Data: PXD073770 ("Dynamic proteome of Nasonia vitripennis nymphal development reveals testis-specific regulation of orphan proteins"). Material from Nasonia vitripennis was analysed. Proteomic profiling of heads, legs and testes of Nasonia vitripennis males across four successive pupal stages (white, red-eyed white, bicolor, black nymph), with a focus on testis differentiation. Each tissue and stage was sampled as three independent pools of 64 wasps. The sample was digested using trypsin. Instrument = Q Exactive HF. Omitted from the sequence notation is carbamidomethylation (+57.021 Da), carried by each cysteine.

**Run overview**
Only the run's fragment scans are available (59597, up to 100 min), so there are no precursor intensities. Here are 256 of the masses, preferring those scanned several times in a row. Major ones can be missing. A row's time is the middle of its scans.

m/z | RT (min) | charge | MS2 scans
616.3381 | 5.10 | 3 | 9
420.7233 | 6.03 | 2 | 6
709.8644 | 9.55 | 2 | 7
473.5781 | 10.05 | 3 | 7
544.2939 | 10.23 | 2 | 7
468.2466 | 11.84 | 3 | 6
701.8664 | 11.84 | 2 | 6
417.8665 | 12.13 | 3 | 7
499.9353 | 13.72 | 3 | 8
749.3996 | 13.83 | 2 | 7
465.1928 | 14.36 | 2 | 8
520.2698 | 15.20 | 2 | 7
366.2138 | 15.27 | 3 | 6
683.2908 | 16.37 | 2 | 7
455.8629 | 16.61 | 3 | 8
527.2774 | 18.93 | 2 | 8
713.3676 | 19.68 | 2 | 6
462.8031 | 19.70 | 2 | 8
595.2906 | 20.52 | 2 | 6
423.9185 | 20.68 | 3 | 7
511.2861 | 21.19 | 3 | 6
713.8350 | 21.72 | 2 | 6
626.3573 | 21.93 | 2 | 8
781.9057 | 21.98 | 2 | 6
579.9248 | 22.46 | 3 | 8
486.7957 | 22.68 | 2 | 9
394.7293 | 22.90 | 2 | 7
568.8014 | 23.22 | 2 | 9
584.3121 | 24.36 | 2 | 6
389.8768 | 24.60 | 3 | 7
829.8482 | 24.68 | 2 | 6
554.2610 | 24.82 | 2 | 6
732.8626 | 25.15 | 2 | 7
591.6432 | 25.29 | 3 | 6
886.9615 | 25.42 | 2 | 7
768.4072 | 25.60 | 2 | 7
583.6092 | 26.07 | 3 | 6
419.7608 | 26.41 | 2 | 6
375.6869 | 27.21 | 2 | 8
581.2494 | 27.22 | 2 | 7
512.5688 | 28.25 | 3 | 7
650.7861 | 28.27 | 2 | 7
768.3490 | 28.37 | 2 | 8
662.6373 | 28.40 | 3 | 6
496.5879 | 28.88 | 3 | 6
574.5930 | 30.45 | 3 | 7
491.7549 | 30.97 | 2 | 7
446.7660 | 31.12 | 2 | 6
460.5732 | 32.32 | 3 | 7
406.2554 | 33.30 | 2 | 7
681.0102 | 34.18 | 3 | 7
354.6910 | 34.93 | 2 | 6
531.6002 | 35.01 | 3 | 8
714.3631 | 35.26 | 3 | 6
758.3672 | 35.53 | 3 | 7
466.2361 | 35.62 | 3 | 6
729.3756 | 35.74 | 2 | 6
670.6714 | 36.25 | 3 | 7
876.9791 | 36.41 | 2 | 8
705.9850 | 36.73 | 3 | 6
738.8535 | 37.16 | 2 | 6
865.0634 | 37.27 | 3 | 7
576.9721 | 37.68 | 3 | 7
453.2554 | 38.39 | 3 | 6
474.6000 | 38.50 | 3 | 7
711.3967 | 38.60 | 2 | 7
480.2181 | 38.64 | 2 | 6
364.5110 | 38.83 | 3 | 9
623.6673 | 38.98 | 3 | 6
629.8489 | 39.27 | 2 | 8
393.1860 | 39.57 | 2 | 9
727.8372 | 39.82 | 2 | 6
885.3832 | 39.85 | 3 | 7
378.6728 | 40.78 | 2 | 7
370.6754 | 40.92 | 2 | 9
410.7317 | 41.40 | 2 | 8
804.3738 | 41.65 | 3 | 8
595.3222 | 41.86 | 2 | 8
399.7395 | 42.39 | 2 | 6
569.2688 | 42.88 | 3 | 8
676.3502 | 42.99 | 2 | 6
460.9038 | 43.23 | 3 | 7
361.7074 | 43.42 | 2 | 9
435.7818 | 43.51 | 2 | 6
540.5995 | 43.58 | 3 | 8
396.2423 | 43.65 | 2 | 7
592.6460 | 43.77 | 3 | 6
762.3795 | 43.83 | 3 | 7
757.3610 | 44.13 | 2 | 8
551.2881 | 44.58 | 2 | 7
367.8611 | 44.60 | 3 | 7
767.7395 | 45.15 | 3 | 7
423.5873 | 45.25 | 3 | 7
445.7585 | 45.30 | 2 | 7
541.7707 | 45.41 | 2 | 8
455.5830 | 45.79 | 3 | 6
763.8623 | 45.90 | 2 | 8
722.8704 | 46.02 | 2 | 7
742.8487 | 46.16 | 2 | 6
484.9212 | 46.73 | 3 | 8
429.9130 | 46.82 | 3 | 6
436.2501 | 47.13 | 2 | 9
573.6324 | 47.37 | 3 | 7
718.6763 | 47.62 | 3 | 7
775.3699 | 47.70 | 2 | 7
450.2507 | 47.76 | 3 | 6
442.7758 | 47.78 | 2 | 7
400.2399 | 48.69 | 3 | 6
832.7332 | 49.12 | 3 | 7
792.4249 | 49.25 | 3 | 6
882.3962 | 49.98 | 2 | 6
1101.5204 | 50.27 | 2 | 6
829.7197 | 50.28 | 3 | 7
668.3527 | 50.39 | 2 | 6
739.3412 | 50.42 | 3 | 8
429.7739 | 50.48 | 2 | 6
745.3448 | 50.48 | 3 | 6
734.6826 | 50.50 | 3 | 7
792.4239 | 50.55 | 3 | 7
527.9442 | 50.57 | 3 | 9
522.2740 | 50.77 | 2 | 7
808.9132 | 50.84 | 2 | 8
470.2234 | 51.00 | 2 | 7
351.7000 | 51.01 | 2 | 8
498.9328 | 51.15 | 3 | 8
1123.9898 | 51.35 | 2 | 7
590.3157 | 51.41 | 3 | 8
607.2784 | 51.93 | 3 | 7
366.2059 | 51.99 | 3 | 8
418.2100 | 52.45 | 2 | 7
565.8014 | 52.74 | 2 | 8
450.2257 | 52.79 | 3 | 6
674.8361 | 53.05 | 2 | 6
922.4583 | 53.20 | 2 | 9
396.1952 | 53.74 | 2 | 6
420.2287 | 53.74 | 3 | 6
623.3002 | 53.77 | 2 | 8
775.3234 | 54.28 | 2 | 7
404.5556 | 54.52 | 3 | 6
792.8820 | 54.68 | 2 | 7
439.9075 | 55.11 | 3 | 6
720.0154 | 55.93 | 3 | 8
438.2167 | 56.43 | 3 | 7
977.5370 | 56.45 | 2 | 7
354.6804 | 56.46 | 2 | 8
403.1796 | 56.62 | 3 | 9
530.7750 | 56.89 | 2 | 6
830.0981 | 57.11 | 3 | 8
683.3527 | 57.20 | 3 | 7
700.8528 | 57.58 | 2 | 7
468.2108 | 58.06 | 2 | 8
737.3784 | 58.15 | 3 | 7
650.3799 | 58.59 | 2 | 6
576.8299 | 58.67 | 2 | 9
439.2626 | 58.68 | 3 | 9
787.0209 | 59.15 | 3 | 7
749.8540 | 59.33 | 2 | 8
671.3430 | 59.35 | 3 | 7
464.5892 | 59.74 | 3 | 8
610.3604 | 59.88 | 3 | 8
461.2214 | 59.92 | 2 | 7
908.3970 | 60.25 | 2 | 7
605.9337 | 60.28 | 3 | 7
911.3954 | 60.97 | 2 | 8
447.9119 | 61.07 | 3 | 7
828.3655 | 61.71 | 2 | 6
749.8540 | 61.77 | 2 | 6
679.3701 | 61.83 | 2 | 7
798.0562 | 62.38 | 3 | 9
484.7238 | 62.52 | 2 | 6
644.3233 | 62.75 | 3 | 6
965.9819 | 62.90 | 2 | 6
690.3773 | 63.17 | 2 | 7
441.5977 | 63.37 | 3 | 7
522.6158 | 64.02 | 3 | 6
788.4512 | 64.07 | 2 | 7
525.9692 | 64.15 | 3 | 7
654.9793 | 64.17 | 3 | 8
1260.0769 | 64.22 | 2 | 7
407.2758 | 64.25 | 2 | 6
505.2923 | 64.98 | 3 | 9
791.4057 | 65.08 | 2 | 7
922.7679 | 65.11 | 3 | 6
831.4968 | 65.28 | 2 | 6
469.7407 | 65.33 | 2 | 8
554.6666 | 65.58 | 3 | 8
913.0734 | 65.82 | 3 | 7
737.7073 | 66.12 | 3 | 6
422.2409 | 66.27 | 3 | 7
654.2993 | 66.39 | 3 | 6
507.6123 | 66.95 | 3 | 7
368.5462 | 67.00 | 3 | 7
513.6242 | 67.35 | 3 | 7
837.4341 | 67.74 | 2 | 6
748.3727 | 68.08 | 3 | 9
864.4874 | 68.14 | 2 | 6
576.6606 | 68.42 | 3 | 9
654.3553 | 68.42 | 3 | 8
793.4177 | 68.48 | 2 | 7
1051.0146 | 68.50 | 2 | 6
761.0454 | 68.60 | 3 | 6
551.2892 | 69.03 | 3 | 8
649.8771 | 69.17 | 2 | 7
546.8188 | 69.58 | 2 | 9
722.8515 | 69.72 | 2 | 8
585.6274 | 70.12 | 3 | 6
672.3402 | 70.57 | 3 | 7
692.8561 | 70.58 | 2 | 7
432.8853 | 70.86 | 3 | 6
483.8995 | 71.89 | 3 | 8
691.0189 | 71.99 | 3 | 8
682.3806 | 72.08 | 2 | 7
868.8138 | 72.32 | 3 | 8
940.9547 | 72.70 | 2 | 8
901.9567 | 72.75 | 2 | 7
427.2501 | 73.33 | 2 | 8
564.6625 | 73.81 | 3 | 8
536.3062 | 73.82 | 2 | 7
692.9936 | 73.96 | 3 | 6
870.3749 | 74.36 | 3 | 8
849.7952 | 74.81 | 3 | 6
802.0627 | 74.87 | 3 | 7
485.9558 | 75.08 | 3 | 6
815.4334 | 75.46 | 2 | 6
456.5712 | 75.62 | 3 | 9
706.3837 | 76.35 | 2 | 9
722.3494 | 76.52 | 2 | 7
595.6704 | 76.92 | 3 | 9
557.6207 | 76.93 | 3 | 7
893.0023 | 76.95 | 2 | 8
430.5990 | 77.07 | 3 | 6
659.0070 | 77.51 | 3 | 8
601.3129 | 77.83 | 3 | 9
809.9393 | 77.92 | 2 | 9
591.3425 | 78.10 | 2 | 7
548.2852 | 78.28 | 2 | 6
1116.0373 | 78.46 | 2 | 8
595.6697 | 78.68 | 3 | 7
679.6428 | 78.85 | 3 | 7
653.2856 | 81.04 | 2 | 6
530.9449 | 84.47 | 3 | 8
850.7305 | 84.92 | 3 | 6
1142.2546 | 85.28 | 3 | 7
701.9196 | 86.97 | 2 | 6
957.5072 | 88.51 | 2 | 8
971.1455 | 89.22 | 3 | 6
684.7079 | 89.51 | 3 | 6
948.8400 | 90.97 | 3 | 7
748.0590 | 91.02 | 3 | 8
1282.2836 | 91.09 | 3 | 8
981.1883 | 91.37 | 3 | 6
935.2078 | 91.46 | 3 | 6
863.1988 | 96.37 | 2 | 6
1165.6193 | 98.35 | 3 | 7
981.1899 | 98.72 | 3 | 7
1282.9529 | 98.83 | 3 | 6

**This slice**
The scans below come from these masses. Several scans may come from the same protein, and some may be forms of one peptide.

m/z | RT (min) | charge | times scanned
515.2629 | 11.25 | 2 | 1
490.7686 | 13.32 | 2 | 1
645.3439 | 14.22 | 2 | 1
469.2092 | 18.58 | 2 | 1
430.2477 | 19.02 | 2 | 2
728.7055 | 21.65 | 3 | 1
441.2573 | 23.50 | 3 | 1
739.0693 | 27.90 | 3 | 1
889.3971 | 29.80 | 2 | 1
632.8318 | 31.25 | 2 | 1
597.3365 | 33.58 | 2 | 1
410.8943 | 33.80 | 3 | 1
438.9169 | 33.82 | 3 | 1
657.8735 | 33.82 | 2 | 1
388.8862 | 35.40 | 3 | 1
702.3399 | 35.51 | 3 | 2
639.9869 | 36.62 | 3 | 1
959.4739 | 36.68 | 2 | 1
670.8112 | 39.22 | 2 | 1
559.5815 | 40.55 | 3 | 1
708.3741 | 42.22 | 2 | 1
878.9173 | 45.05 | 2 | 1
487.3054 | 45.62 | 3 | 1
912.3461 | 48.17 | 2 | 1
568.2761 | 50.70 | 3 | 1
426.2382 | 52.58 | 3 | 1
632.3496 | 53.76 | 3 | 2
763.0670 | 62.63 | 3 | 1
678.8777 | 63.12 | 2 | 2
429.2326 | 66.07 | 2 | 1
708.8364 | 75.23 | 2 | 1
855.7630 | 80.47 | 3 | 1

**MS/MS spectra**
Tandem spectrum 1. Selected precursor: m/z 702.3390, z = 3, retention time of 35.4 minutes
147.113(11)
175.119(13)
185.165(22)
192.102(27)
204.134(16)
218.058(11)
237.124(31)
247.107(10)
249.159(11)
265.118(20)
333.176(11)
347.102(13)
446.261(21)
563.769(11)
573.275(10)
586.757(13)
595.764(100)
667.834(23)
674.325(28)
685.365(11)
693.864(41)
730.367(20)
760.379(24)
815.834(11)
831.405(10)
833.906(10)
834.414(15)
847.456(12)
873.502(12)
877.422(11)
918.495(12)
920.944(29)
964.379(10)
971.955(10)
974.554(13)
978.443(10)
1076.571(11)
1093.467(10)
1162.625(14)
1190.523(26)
First choice: YTSSFNAGSNGTASAADRLSK 0.90
Source protein: Septin-type G domain-containing protein (A0A7M7QG92)
Annotation: y1 147.113 | a2 237.124 | b2-H2O 247.107 | b2 265.118 | y14 2+ 667.834 | y16 2+ 760.379 | y17 2+ 833.906 | y17 2+ iso1 834.414 | y8 847.456 | y18 2+ 877.422 | y9 918.495 | y19 2+ 920.944 | y11 1076.571
Looks chimeric with: QNSTTNTLVIEGK/2 at m/z 702.87, with y2 204.134 | y3 333.176 | y4 446.261 | y8 873.502 | y9 974.554 | y11 1162.625

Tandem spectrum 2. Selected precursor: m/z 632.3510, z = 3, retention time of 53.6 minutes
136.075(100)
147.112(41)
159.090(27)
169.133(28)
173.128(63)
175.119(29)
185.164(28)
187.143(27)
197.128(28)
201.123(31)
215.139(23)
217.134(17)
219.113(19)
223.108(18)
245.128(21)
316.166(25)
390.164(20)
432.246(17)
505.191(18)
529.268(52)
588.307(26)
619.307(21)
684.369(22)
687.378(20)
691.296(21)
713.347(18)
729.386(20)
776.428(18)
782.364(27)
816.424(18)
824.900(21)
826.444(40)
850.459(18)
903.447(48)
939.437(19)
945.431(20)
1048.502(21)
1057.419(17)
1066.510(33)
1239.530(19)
First choice: VPFAIVGANTVIEHDGKK 0.90
Source protein: Septin-type G domain-containing protein (A0A7M7QG92)
Annotation: y1 147.112 | a2 169.133 | b2 197.128 | y13 2+ 684.369 | y6 713.347 | y15 2+ 776.428 | y7 826.444

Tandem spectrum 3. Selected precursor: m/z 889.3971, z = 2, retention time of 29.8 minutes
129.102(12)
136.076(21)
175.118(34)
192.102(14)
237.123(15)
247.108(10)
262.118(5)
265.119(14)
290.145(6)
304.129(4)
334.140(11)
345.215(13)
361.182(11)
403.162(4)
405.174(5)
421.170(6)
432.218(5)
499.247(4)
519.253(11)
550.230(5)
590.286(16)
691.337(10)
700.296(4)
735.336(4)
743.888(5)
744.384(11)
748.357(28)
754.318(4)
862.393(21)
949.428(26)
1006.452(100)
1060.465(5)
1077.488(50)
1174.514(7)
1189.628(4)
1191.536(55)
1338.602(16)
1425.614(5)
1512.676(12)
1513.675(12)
First choice: YTSSFNAGSNGTASAADR via the M+1 peak 0.99
Source protein: Septin-type G domain-containing protein (A0A7M7QG92)
Annotation: immonium Y 136.076 | y1 175.118 | a2 237.123 | b2-H2O 247.108 | int. FN 262.118 | b2 265.119 | y2 290.145 | b3-H2O 334.140 | y3 361.182 | b4-H2O 421.170 | y4 432.218 | y5 519.253 | y6 590.286 | y7 691.337 | b6 700.296 | y8 748.357 | y9 862.393 | y10 949.428 | y11 1006.452 | y12-NH3 1060.465 | y12 1077.488 | y13-NH3 1174.514 | y13 1191.536 | y14 1338.602 | y15 1425.614 | y16 1512.676 | y16 iso1 1513.675

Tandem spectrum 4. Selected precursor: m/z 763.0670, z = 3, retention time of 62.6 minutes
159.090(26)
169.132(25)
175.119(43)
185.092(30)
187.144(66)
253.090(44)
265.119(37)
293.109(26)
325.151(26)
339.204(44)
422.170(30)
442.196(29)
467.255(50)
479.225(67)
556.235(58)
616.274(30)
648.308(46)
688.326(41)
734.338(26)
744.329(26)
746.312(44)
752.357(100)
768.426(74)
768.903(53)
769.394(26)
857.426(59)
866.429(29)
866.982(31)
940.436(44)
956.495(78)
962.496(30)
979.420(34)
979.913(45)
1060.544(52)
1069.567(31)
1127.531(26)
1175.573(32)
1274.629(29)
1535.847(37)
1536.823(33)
First choice: SPQENPVPIQQLVIQHPEHP 0.99
Source protein: Septin-type G domain-containing protein (A0A7M7QG92)
Annotation: b2 185.092 | int. PIQ 339.204 | b4 442.196 | y4 479.225 | b5 556.235 | b7-H2O 734.338 | b7 752.357 | y13 2+ 768.426 | y7 857.426 | y8 956.495 | b9 962.496 | y9 1069.567 | y13 1535.847

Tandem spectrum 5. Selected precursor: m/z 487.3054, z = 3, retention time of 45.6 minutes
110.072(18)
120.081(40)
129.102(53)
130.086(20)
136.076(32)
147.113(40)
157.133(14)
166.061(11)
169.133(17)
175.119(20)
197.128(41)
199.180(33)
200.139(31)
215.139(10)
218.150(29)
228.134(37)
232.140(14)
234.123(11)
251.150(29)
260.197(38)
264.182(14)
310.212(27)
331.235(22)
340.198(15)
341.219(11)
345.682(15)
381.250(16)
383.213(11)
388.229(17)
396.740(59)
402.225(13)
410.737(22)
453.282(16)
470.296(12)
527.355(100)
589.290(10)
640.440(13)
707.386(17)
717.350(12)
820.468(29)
First choice: LHDKVNIIPVIAK 0.99
Source protein: Septin-type G domain-containing protein (A0A7M7QG92)
Annotation: immonium H 110.072 | y1-H2O 129.102 | y1-NH3 130.086 | y1 147.113 | y2-H2O 200.139 | y2 218.150 | b2 251.150 | y5 2+ 264.182 | int. IPV 310.212 | y3 331.235 | int. NII 341.219 | b6-NH3 2+ 345.682 | int. PVIA 381.250 | b7-NH3 2+ 402.225 | b7 2+ 410.737 | y5 527.355 | y6 640.440 | b6 707.386 | b7 820.468

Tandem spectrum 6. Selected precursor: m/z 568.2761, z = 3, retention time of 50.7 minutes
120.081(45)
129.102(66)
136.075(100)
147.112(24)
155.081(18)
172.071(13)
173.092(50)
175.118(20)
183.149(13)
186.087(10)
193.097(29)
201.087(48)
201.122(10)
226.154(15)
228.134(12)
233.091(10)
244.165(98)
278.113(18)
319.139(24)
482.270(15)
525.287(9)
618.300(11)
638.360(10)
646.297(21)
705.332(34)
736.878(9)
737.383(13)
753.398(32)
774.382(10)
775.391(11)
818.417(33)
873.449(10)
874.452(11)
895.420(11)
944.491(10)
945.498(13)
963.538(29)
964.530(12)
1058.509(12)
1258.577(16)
First choice: AEAEYFNNYLKDPK via the M+1 peak 0.60
Source protein: Serrate RNA effector molecule homolog (A0A7M7LQW4), if the peptide is right
Annotation: immonium F 120.081 | y1-H2O 129.102 | immonium Y 136.075 | y1 147.112 | a2 173.092 | b2 201.087 | y2-H2O 226.154 | y2 244.165

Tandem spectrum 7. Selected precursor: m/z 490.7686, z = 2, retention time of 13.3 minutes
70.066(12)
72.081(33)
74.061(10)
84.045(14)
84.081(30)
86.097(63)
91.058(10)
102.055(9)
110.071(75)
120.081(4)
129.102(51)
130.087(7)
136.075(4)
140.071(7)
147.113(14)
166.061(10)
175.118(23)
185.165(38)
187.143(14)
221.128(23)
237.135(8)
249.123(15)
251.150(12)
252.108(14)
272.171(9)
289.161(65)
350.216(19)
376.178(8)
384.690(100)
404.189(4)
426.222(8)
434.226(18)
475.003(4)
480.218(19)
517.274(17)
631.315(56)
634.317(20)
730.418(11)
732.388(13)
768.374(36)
First choice: IVHNLDNR 0.99
Source protein: Serrate RNA effector molecule homolog (A0A7M7LQW4)
Annotation: immonium V 72.081 | immonium L/I 86.097 | immonium H 110.071 | y1 175.118 | a2 185.165 | int. VH 237.135 | int. HN 252.108 | y2 289.161 | b3 350.216 | y6-NH3 2+ 376.178 | y6 2+ 384.690 | y3 404.189 | y7 2+ 434.226 | int. HNLD 480.218 | y4 517.274 | y5 631.315 | y6 768.374

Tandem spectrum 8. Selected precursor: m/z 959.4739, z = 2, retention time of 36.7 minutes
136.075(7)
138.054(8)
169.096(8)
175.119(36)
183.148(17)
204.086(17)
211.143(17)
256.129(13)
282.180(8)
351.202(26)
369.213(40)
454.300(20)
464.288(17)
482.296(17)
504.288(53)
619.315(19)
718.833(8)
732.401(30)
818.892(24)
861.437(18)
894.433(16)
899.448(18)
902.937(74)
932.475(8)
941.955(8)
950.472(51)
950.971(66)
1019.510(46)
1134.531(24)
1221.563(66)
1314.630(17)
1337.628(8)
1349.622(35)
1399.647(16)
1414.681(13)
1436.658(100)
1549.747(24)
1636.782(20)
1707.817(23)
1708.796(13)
First choice: LPASLSQSDSAELDSNKR 0.90
Source protein: Septin-type G domain-containing protein (A0A7M7QG92)
Annotation: int. PA 169.096 | y1 175.119 | a2 183.148 | b2 211.143 | int. PAS 256.129 | b3 282.180 | b4-H2O 351.202 | b4 369.213 | a5 454.300 | b5-H2O 464.288 | b5 482.296 | y4 504.288 | y5 619.315 | y13 2+ 718.833 | y6 732.401 | y15 2+ 818.892 | y7 861.437 | y17-NH3 2+ 894.433 | b9 899.448 | y17 2+ 902.937 | y8 932.475 | p-H2O 2+ 950.472 | p-NH3 2+ 950.971 | y9 1019.510 | y10 1134.531 | y11 1221.563 | y12 1349.622 | b14 1414.681 | y13 1436.658 | y14 1549.747 | y15 1636.782 | y16 1707.817

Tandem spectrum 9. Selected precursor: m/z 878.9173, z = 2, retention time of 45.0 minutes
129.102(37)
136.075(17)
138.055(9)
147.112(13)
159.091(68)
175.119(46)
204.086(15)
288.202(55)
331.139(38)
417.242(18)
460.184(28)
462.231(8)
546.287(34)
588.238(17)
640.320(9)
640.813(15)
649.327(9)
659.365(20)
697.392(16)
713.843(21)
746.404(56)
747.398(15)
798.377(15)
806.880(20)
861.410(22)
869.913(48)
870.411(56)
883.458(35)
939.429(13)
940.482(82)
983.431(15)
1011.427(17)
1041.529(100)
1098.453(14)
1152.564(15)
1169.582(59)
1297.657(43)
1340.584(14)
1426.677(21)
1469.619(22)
First choice: SGWEQQTGHSIEELR 0.99
Source protein: Septin-type G domain-containing protein (A0A7M7QG92)
Annotation: immonium W 159.091 | y1 175.119 | y2 288.202 | b3 331.139 | y3 417.242 | b4 460.184 | y8-NH3 2+ 462.231 | y4 546.287 | b5 588.238 | y11-H2O 2+ 640.320 | y11-NH3 2+ 640.813 | y11 2+ 649.327 | y5 659.365 | y12 2+ 713.843 | y6 746.404 | y13-NH3 2+ 798.377 | y13 2+ 806.880 | p-H2O 2+ 869.913 | p-NH3 2+ 870.411 | y7 883.458 | y8 940.482 | a9 983.431 | b9 1011.427 | y9 1041.529 | b10 1098.453 | y10-NH3 1152.564 | y10 1169.582 | y11 1297.657 | b12 1340.584 | y12 1426.677 | b13 1469.619

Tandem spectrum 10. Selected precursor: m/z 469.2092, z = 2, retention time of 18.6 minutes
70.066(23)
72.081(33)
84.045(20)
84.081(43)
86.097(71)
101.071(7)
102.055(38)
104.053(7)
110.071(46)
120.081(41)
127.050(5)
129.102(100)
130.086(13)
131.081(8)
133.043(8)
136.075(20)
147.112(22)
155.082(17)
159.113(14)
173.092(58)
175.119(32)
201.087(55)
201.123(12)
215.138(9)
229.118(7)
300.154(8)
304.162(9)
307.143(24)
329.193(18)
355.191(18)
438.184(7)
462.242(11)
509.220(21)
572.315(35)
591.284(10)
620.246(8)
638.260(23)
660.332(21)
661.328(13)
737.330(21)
First choice: AEVEAMCK 0.99
Source protein: Serrate RNA effector molecule homolog (A0A7M7LQW4)
Annotation: immonium V 72.081 | immonium E-H2O 84.045 | immonium K-NH3 84.081 | immonium E 102.055 | immonium M 104.053 | y1-H2O 129.102 | y1-NH3 130.086 | immonium C(cam) 133.043 | y1 147.112 | a2 173.092 | b2 201.087 | b3 300.154 | y2 307.143 | y3 438.184 | y4 509.220 | y5-H2O 620.246 | y5 638.260 | y6 737.330

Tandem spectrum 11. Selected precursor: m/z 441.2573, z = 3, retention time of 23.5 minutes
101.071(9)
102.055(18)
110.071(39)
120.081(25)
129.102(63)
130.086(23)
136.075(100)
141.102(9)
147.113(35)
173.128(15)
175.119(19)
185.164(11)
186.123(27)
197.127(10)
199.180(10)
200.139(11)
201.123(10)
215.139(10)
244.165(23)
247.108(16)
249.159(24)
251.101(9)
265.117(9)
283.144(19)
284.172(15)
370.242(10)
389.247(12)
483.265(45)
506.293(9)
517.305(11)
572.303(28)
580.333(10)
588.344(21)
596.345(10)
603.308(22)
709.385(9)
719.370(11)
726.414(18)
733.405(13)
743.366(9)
First choice: KQILNEIAQHK 0.99
Source protein: Septin-type G domain-containing protein (A0A7M7QG92)
Annotation: immonium Q 101.071 | immonium E 102.055 | immonium H 110.071 | b2-H2O 2+ 120.081 | y1-H2O 129.102 | y1-NH3 130.086 | y1 147.113 | y2 284.172 | b3 370.242 | y4 483.265 | y5 596.345 | b6-NH3 709.385 | b6 726.414

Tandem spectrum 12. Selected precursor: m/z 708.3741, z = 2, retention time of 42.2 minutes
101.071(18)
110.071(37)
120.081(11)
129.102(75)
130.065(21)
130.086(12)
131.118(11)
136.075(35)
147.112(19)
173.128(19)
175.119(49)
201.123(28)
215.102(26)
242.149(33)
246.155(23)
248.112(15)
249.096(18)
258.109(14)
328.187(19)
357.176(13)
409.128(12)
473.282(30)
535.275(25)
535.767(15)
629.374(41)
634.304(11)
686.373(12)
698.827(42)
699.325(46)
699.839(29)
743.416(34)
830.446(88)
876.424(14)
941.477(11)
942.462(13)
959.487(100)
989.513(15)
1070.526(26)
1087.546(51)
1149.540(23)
First choice: VDIQESNGVNIAR via the M+1 peak 0.90
Annotation: immonium Q 101.071 | y1 175.119 | b2 215.102 | int. IQ 242.149 | y2 246.155 | int. QE 258.109 | b3 328.187 | int. DIQ 357.176 | y4 473.282 | y10-H2O 2+ 535.275 | y10-NH3 2+ 535.767 | y6 629.374 | y7 743.416 | y8 830.446 | y9-H2O 941.477 | y9 959.487 | y10-NH3 1070.526 | y10 1087.546

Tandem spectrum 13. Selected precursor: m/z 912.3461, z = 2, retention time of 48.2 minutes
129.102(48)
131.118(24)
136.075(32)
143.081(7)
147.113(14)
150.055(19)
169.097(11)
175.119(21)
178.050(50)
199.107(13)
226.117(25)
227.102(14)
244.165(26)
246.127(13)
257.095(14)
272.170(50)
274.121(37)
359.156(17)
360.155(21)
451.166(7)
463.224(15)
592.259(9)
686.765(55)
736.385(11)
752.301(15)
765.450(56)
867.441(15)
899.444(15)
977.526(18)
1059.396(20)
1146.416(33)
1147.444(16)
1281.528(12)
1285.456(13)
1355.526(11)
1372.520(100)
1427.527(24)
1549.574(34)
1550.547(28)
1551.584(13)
First choice: no reliable match

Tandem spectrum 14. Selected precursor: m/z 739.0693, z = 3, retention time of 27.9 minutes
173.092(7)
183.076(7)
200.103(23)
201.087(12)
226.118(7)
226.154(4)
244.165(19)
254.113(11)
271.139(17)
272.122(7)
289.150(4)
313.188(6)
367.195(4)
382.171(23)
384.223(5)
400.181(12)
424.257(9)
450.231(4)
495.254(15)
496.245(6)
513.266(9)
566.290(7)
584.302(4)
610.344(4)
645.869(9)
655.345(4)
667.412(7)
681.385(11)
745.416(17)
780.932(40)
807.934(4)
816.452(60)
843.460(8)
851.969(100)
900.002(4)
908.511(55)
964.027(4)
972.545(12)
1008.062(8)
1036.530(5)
First choice: EAAQLAAAQAANNRPAPPTKPK 0.99
Source protein: Septin-type G domain-containing protein (A0A7M7QG92)
Annotation: a2 173.092 | b2-H2O 183.076 | int. AQ 200.103 | b2 201.087 | y2-H2O 226.154 | y2 244.165 | b3-H2O 254.113 | int. AAQ 271.139 | b3 272.122 | int. AQL 313.188 | int. APPT 367.195 | b4-H2O 382.171 | int. AAQL 384.223 | b4 400.181 | int. PPTK 424.257 | b5-H2O 495.254 | b5 513.266 | b6-H2O 566.290 | b6 584.302 | y11 2+ 610.344 | y12 2+ 645.869 | b7 655.345 | y6 667.412 | y13 2+ 681.385 | y14 2+ 745.416 | y15 2+ 780.932 | y16-NH3 2+ 807.934 | y16 2+ 816.452 | y17-NH3 2+ 843.460 | y17 2+ 851.969 | y18-NH3 2+ 900.002 | y18 2+ 908.511 | y19-NH3 2+ 964.027 | y19 2+ 972.545 | y20 2+ 1008.062

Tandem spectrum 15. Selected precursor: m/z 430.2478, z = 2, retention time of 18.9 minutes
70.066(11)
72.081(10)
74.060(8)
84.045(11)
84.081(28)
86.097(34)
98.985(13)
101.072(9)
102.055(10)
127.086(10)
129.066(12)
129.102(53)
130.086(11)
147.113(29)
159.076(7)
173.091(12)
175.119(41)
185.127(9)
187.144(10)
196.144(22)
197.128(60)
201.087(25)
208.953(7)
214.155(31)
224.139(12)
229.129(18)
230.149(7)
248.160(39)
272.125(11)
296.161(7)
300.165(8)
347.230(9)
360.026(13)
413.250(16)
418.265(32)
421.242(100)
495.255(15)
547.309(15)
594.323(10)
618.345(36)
First choice: QIAEAVTK 0.99
Source protein: GTP cyclohydrolase 1 (100121765, A0A7M7TD10)
Annotation: immonium V 72.081 | immonium T 74.060 | immonium E-H2O 84.045 | immonium K-NH3 84.081 | immonium L/I 86.097 | a1 101.072 | immonium E 102.055 | y1-H2O 129.102 | y1-NH3 130.086 | y1 147.113 | int. AE-CO 173.091 | int. IA 185.127 | int. AE 201.087 | a2 214.155 | b2-H2O 224.139 | y2-H2O 230.149 | y2 248.160 | int. AEA 272.125 | b3-NH3 296.161 | y3 347.230 | y4 418.265 | p-H2O 2+ 421.242 | b5-H2O 495.255 | y5 547.309 | b6-H2O 594.323 | y6 618.345

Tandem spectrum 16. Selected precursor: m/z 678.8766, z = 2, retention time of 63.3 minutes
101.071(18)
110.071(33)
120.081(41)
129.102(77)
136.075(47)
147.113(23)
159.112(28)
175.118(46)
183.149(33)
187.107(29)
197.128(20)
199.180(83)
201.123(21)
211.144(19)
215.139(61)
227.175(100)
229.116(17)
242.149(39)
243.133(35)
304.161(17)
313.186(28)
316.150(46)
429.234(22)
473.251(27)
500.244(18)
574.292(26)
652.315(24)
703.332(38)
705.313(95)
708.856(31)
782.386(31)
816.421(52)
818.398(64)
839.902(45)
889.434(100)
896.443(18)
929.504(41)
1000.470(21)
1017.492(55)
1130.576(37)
First choice: LLLQALGENTER 0.99
Source protein: GTP cyclohydrolase 1 (100121765, A0A7M7TD10)
Annotation: immonium Q 101.071 | y1 175.118 | a2 199.180 | b2 227.175 | int. ALG 242.149 | y2 304.161 | int. LQA 313.186 | y9-H2O 2+ 500.244 | y6 705.313 | y7 818.398 | y8 889.434 | y9-NH3 1000.470 | y9 1017.492 | y10 1130.576

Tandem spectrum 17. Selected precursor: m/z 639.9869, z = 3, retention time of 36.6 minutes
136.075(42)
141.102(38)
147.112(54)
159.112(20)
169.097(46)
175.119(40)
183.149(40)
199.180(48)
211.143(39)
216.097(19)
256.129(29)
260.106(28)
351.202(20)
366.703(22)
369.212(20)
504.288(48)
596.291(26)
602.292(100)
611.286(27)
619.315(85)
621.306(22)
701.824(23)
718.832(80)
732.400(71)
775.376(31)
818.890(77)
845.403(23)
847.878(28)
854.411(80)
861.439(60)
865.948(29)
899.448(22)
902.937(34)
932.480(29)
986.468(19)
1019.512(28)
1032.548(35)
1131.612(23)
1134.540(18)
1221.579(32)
The same neutral mass as scan 8, in a different charge state and at about the same time. The peaks in common include scan 8's y7, y8, y9, y10, y11, y13 2+, y15 2+ and y17 2+.
First choice: LPASLSQSDSAELDSNKR 0.99
Source protein: Septin-type G domain-containing protein (A0A7M7QG92)
Annotation: int. PA-CO 141.102 | int. PA 169.097 | y1 175.119 | a2 183.149 | b2 211.143 | int. SQ 216.097 | int. PAS 256.129 | b4-H2O 351.202 | y6 2+ 366.703 | b4 369.212 | y4 504.288 | y5-NH3 602.292 | y11 2+ 611.286 | y5 619.315 | y13 2+ 718.832 | y6 732.400 | y14 2+ 775.376 | y15 2+ 818.890 | y16-H2O 2+ 845.403 | y16 2+ 854.411 | y7 861.439 | b9 899.448 | y17 2+ 902.937 | y8 932.480 | b10 986.468 | y9 1019.512 | y10 1134.540 | y11 1221.579

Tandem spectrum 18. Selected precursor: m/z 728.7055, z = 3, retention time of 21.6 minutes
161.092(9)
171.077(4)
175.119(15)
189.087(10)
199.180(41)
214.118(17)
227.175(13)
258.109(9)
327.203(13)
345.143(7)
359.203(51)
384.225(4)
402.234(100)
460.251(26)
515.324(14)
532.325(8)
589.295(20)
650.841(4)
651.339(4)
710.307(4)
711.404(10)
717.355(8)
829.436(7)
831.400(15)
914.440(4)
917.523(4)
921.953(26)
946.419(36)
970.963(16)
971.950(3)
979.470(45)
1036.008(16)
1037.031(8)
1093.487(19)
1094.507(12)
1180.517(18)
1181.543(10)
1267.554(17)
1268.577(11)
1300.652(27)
First choice: ILDGENNKPNGDANSIQTKR 0.90
Source protein: Septin-type G domain-containing protein (A0A7M7QG92)
Annotation: y1 175.119 | a2 199.180 | b2 227.175 | y4 532.325 | y12 2+ 650.841 | y12 2+ iso1 651.339 | y7-NH3 829.436 | y8 917.523 | y17 2+ 921.953 | y18-NH3 2+ 970.963 | y18 2+ 979.470 | y19 2+ 1036.008 | y12 1300.652

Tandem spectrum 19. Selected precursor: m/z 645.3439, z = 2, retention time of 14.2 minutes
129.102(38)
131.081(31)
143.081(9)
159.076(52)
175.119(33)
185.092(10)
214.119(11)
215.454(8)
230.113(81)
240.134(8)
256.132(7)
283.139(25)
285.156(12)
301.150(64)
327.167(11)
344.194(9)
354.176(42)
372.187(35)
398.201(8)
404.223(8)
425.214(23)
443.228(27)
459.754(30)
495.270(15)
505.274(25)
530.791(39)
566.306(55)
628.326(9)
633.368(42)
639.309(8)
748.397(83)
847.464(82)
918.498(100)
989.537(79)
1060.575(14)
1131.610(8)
First choice: SAAAAAVDKTGATR 0.99
Source protein: Septin-type G domain-containing protein (A0A7M7QG92)
Annotation: a2 131.081 | int. AA 143.081 | b2 159.076 | y1 175.119 | int. AAA 214.119 | b3 230.113 | b4-H2O 283.139 | int. AAAA 285.156 | b4 301.150 | a5 344.194 | b5-H2O 354.176 | b5 372.187 | y4 404.223 | b6-H2O 425.214 | b6 443.228 | y9 2+ 459.754 | y10 2+ 495.270 | y5 505.274 | y11 2+ 530.791 | y12 2+ 566.306 | y6 633.368 | b8-H2O 639.309 | y7 748.397 | y8 847.464 | y9 918.498 | y10 989.537 | y11 1060.575 | y12 1131.610

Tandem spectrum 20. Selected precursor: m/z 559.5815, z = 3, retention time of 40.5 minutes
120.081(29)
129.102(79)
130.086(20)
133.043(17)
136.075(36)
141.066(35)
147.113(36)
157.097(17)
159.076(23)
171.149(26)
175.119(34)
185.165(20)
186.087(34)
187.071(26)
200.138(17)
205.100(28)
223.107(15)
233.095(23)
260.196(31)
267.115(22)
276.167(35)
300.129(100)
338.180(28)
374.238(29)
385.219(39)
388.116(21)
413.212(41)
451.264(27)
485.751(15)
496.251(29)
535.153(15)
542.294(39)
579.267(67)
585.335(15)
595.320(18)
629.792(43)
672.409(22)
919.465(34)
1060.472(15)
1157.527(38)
First choice: ADTMTPDECAYFKK 0.90
Source protein: Septin-type G domain-containing protein (A0A7M7QG92)
Annotation: immonium F 120.081 | y1-H2O 129.102 | y1-NH3 130.086 | immonium C(cam) 133.043 | immonium Y 136.075 | y1 147.113 | a2 159.076 | b2 187.071 | y9 2+ 579.267 | y4 585.335 | y10 2+ 629.792 | y8 1060.472 | y9 1157.527

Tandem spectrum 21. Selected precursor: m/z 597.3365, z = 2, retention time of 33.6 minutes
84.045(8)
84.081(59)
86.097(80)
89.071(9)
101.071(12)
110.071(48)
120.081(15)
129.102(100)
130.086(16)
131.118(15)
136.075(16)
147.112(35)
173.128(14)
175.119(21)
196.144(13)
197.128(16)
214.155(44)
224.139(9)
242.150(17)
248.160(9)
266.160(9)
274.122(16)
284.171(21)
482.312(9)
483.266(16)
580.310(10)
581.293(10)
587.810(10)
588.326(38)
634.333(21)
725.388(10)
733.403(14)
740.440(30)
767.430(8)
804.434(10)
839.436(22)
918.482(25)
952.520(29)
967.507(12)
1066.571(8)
Against scan 11, this peptide measures about 128.09 Da lighter. Shared peaks include that scan's y1, y2 and y4. Moved by the same mass: that scan's b3 to 242.150 (b2 here).
First choice: QILNEIAQHK 0.99
Source protein: Septin-type G domain-containing protein (A0A7M7QG92)
Annotation: immonium E-H2O 84.045 | immonium K-NH3 84.081 | immonium L/I 86.097 | a1 101.071 | immonium H 110.071 | y1-H2O 129.102 | y1-NH3 130.086 | y1 147.112 | a2 214.155 | b2-H2O 224.139 | b2 242.150 | y2-H2O 266.160 | y2 284.171 | y4 483.266 | b5-H2O 580.310 | b5-NH3 581.293 | p-H2O 2+ 588.326 | y6 725.388 | y7 839.436 | y8 952.520

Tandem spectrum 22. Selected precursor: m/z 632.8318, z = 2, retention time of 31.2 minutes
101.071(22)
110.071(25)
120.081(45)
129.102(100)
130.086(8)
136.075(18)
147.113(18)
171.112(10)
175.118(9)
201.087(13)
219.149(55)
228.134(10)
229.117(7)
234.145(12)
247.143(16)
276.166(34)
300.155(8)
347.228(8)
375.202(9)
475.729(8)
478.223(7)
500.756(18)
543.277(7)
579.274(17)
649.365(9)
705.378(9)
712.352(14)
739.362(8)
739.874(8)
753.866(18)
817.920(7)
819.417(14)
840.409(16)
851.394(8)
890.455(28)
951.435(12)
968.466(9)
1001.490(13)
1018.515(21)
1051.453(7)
First choice: FVQANTQELSK 0.99
Source protein: Serrate RNA effector molecule homolog (A0A7M7LQW4)
Annotation: immonium Q 101.071 | immonium F 120.081 | y1-H2O 129.102 | y1-NH3 130.086 | y1 147.113 | a2 219.149 | y2 234.145 | b2 247.143 | y3 347.228 | b3 375.202 | y9-H2O 2+ 500.756 | y6 705.378 | y7 819.417 | y8 890.455 | y9-NH3 1001.490 | y9 1018.515

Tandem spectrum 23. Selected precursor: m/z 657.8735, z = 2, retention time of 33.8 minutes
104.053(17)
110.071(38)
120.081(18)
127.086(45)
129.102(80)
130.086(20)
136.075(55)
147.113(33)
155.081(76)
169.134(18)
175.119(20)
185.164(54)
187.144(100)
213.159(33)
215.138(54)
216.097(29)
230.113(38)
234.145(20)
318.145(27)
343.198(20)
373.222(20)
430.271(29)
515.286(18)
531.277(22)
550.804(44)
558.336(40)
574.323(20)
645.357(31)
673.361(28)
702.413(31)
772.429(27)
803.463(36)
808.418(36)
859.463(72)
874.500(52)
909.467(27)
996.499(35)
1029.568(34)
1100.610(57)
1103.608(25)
First choice: TLAGLSVDGKPTR 0.99
Source protein: Septin-type G domain-containing protein (A0A7M7QG92)
Annotation: y1 175.119 | a2 187.144 | b2 215.138 | b4 343.198 | y3 373.222 | y10 2+ 515.286 | y11 2+ 550.804 | y5 558.336 | y6 673.361 | y7 772.429 | y8 859.463 | y10 1029.568 | y11 1100.610
Looks chimeric with: GPYSTYAGSPVSK/2 at m/z 657.33, with y1 147.113 | b2 155.081 | y2 234.145 | b3 318.145 | y6 574.323 | y7 645.357 | y8 808.418 | y9 909.467 | y10 996.499

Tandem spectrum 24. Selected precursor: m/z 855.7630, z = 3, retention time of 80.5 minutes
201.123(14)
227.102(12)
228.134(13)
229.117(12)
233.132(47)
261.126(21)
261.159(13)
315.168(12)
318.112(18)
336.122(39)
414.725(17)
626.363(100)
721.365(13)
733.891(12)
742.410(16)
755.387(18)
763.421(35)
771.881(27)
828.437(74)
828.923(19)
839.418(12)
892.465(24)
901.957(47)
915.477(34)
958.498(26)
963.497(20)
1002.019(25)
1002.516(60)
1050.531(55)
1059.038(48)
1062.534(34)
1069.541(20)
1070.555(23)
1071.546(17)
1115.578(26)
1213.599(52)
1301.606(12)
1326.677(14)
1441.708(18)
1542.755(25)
First choice: STM[+15.9949]INSLFLTDIYSAEHPGPSLR 0.99
Source protein: Septin-type G domain-containing protein (A0A7M7QG92)
Annotation: int. SL 201.123 | y4-NH3 2+ 228.134 | int. DI 229.117 | int. M[+15.9949]I-CO 233.132 | int. M[+15.9949]I 261.126 | int. LF 261.159 | int. INS 315.168 | b3-H2O 318.112 | b3 336.122 | y6 626.363 | y7 763.421 | y14 2+ 771.881 | y8 892.465 | y16 2+ 901.957 | y17 2+ 958.498 | y9 963.497 | y18 2+ 1002.019 | y18 2+ iso1 1002.516 | y10 1050.531 | y19 2+ 1059.038 | y20 2+ 1115.578 | y11 1213.599 | y12 1326.677 | y13 1441.708 | y14 1542.755

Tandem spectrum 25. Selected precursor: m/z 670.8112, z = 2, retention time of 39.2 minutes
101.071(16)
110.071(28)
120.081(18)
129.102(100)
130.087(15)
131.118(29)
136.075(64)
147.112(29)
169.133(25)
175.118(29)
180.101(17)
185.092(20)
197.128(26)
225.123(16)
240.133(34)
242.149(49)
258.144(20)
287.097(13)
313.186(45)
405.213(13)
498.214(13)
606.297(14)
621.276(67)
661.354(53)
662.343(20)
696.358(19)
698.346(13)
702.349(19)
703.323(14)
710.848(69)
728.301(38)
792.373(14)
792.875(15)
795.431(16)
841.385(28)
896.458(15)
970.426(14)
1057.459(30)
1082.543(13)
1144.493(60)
First choice: VPSSELTEYCR 0.99
Source protein: Serrate RNA effector molecule homolog (A0A7M7LQW4)
Annotation: immonium Y 136.075 | a2 169.133 | y1 175.118 | b2 197.128 | y3 498.214 | y10 2+ 621.276 | b7-H2O 696.358 | y5 728.301 | y6 841.385 | y7 970.426 | y8 1057.459 | y9 1144.493

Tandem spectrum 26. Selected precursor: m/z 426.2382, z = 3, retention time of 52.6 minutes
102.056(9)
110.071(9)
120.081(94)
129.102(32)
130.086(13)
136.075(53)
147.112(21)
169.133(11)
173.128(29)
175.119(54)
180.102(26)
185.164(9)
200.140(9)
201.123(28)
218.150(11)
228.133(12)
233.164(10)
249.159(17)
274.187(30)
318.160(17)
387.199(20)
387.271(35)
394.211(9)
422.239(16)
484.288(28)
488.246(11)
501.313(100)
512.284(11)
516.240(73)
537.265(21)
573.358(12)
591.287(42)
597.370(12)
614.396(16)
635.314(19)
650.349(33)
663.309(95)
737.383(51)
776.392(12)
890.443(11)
First choice: TREEFLNLVR 0.99
Source protein: GTP cyclohydrolase 1 (100121765, A0A7M7TD10)
Annotation: immonium E 102.056 | immonium F 120.081 | y1 175.119 | int. LN-CO 200.140 | int. LN 228.133 | y2 274.187 | b3 387.199 | y3 387.271 | y4-NH3 484.288 | a4 488.246 | y4 501.313 | b4 516.240 | y5-NH3 597.370 | y5 614.396 | a5 635.314 | b5 663.309 | b6 776.392 | b7 890.443

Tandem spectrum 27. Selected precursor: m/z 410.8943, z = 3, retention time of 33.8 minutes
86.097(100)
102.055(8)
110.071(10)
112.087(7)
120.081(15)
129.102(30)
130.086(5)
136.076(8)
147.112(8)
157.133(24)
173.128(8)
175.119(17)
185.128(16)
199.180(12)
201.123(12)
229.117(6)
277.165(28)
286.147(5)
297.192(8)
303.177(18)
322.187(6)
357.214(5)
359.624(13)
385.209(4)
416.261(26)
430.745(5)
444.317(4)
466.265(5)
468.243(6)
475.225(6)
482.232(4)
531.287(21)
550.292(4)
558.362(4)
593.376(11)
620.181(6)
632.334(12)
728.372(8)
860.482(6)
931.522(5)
First choice: LKDLETDLQR 0.99
Source protein: Septin-type G domain-containing protein (A0A7M7QG92)
Annotation: immonium L/I 86.097 | immonium E 102.055 | immonium R-NH3 112.087 | y1 175.119 | int. DL-CO 201.123 | int. DL 229.117 | y2-NH3 286.147 | y2 303.177 | b3 357.214 | y3 416.261 | y4 531.287 | y9-H2O 2+ 550.292 | y5 632.334

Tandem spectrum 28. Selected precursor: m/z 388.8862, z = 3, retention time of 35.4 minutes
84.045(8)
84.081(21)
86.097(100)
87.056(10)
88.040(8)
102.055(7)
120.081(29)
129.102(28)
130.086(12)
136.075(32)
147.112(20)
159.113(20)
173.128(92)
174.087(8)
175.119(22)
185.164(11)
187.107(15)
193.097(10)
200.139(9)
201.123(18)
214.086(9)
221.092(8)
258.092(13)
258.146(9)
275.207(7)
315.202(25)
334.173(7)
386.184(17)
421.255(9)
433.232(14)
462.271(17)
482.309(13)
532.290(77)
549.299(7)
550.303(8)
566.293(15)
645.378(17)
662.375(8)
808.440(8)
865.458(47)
First choice: VSIGYLPCKK 0.99
Source protein: GTP cyclohydrolase 1 (100121765, A0A7M7TD10)
Annotation: immonium K-NH3 84.081 | immonium L/I 86.097 | y1-H2O 129.102 | y1-NH3 130.086 | immonium Y 136.075 | y1 147.112 | a2 159.113 | int. SI-CO 173.128 | b2 187.107 | int. GY-CO 193.097 | int. SI 201.123 | int. GY 221.092 | int. PC 258.092 | int. SIG 258.146 | y2 275.207 | int. IGY 334.173 | int. PCK 386.184 | y7 2+ 433.232 | y4 532.290 | y5 645.378 | y6 808.440 | y7 865.458

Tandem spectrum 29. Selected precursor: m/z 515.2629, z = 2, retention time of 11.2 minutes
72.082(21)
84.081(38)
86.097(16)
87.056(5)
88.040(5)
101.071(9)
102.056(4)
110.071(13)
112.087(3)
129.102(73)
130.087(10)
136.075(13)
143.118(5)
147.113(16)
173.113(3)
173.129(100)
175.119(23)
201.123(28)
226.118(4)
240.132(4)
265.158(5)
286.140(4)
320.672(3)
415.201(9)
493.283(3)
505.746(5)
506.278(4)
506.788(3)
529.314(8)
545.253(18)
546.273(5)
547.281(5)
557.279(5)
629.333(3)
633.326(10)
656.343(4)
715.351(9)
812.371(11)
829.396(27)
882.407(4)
First choice: TVNGITCHK 0.95
Source protein: Serrate RNA effector molecule homolog (A0A7M7LQW4)
Annotation: immonium V 72.082 | immonium K-NH3 84.081 | immonium L/I 86.097 | immonium N 87.056 | immonium H 110.071 | y1-H2O 129.102 | y1-NH3 130.087 | y1 147.113 | a2 173.129 | b2 201.123 | y5-H2O 2+ 320.672 | y7 2+ 415.201 | y4 545.253 | y6 715.351 | y7-NH3 812.371 | y7 829.396

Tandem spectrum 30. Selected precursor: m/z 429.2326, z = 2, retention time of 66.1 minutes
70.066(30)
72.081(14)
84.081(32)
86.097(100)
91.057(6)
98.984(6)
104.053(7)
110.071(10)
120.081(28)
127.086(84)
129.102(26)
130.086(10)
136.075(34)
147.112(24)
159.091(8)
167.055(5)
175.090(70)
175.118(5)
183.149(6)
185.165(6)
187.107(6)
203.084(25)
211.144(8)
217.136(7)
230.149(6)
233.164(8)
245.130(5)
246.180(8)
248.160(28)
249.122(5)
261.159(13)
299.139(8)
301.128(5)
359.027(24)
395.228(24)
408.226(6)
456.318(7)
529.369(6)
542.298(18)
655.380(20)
First choice: AMLFFTK 0.99
Source protein: GTP cyclohydrolase 1 (100121765, A0A7M7TD10)
Annotation: immonium K-NH3 84.081 | immonium L/I 86.097 | immonium M 104.053 | immonium F 120.081 | y1-H2O 129.102 | y1-NH3 130.086 | y1 147.112 | a2 175.090 | b2 203.084 | int. ML-CO 217.136 | y2-H2O 230.149 | int. LF-CO 233.164 | int. ML 245.130 | y2 248.160 | int. FT 249.122 | int. LF 261.159 | y3 395.228 | int. LFF 408.226 | y4 542.298 | y5 655.380

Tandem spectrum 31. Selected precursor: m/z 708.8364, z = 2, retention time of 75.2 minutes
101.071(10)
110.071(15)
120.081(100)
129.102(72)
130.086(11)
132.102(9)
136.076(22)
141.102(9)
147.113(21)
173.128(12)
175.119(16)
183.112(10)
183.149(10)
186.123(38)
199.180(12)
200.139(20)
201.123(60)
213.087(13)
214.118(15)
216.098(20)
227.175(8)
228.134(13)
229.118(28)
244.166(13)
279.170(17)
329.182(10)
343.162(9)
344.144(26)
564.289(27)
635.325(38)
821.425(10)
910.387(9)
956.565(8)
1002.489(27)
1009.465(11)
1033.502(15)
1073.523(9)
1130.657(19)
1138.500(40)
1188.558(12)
First choice: DLDAPREPDEFL 0.99
Source protein: Serrate RNA effector molecule homolog (A0A7M7LQW4)
Annotation: immonium F 120.081 | y1 132.102 | a2 201.123 | int. PD 213.087 | b2 229.118 | y2 279.170 | b3 344.144 | y8 1002.489 | b9 1009.465 | y9 1073.523 | b10 1138.500 | y10 1188.558
Looks chimeric with: SQLEVFASGGDPDSVAGQFGR/3 at m/z 708.67, with y1 175.119 | b2 216.098 | b3 329.182 | y5 564.289 | y6 635.325 | y8 821.425 | y10 1033.502

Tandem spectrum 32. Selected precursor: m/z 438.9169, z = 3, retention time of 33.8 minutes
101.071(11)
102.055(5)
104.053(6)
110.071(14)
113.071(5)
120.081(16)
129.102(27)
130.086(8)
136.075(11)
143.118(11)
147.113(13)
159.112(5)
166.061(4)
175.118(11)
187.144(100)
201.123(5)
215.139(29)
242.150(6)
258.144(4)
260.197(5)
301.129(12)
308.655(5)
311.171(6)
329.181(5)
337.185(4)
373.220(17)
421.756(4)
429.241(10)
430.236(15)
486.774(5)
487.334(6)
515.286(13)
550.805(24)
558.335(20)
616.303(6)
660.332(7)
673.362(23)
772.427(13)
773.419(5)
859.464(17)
Same neutral mass as scan 23, in a different charge state and at about the same time. Recurring here: that scan's y1, y3, y5, y6, y7, y8, y10 2+ and y11 2+.
First choice: TLAGLSVDGKPTR 0.99
Source protein: Septin-type G domain-containing protein (A0A7M7QG92)
Annotation: y1 175.118 | a2 187.144 | int. LS 201.123 | b2 215.139 | int. LAG 242.150 | int. GLS 258.144 | int. AGLS 329.181 | y6 2+ 337.185 | y3 373.220 | y8 2+ 430.236 | y9 2+ 486.774 | y10 2+ 515.286 | y11 2+ 550.805 | y5 558.335 | y6 673.362 | y7 772.427 | y8 859.464

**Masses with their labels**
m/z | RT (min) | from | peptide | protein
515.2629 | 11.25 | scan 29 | TVNGITCHK | Serrate RNA effector molecule homolog (A0A7M7LQW4)
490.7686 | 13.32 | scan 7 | IVHNLDNR | Serrate RNA effector molecule homolog (A0A7M7LQW4)
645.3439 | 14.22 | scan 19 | SAAAAAVDKTGATR | Septin-type G domain-containing protein (A0A7M7QG92)
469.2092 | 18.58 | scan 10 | AEVEAMCK | Serrate RNA effector molecule homolog (A0A7M7LQW4)
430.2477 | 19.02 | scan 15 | QIAEAVTK | GTP cyclohydrolase 1 (A0A7M7TD10)
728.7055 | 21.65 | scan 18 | ILDGENNKPNGDANSIQTKR | Septin-type G domain-containing protein (A0A7M7QG92)
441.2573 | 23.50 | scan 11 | KQILNEIAQHK | Septin-type G domain-containing protein (A0A7M7QG92)
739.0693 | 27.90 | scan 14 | EAAQLAAAQAANNRPAPPTKPK | Septin-type G domain-containing protein (A0A7M7QG92)
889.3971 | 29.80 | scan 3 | YTSSFNAGSNGTASAADR via the M+1 peak | Septin-type G domain-containing protein (A0A7M7QG92)
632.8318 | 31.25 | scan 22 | FVQANTQELSK | Serrate RNA effector molecule homolog (A0A7M7LQW4)
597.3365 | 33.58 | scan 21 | QILNEIAQHK | Septin-type G domain-containing protein (A0A7M7QG92)
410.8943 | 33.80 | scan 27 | LKDLETDLQR | Septin-type G domain-containing protein (A0A7M7QG92)
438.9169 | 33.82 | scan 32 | TLAGLSVDGKPTR | Septin-type G domain-containing protein (A0A7M7QG92)
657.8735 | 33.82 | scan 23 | TLAGLSVDGKPTR | Septin-type G domain-containing protein (A0A7M7QG92)
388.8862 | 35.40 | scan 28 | VSIGYLPCKK | GTP cyclohydrolase 1 (A0A7M7TD10)
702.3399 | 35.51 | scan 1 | YTSSFNAGSNGTASAADRLSK | Septin-type G domain-containing protein (A0A7M7QG92)
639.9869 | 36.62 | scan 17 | LPASLSQSDSAELDSNKR | Septin-type G domain-containing protein (A0A7M7QG92)
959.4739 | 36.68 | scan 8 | LPASLSQSDSAELDSNKR | Septin-type G domain-containing protein (A0A7M7QG92)
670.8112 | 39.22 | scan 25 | VPSSELTEYCR | Serrate RNA effector molecule homolog (A0A7M7LQW4)
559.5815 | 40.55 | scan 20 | ADTMTPDECAYFKK | Septin-type G domain-containing protein (A0A7M7QG92)
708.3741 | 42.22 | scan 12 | VDIQESNGVNIAR via the M+1 peak | -
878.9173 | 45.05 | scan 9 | SGWEQQTGHSIEELR | Septin-type G domain-containing protein (A0A7M7QG92)
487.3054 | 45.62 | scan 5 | LHDKVNIIPVIAK | Septin-type G domain-containing protein (A0A7M7QG92)
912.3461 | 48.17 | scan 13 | unassigned | -
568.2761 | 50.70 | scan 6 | AEAEYFNNYLKDPK via the M+1 peak (uncertain) | Serrate RNA effector molecule homolog (A0A7M7LQW4), if the peptide is right
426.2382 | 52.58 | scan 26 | TREEFLNLVR | GTP cyclohydrolase 1 (A0A7M7TD10)
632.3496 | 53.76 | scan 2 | VPFAIVGANTVIEHDGKK | Septin-type G domain-containing protein (A0A7M7QG92)
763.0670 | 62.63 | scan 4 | SPQENPVPIQQLVIQHPEHP | Septin-type G domain-containing protein (A0A7M7QG92)
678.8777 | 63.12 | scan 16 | LLLQALGENTER | GTP cyclohydrolase 1 (A0A7M7TD10)
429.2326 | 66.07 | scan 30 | AMLFFTK | GTP cyclohydrolase 1 (A0A7M7TD10)
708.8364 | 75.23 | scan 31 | DLDAPREPDEFL | Serrate RNA effector molecule homolog (A0A7M7LQW4)
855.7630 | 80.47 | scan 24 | STM[+15.9949]INSLFLTDIYSAEHPGPSLR | Septin-type G domain-containing protein (A0A7M7QG92)

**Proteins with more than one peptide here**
- Scans 1, 2, 3, 4, 5, 8, 9, 11, 14, 17, 18, 19, 20, 21, 23, 24, 27 and 32: 16 peptides of Septin-type G domain-containing protein (A0A7M7QG92). These scans cover residues 52-65, 75-95, 117-136, 206-223, 235-256, 295-317, 414-450, 475-492, 544-556, 613-622, 650-664 and 708-727 of its 727 residues.
- Scans 7, 10, 22, 25, 29 and 31: 6 peptides of Serrate RNA effector molecule homolog (A0A7M7LQW4). These scans cover residues 524-531, 595-603, 616-623, 756-766, 802-812 and 950-961 of its 961 residues. Scan 6 may belong here too.
- Scans 15, 16, 26, 28 and 30: 5 peptides of GTP cyclohydrolase 1 (100121765, A0A7M7TD10). These scans cover residues 86-97, 110-116, 161-170, 197-204 and 249-258 of its 260 residues.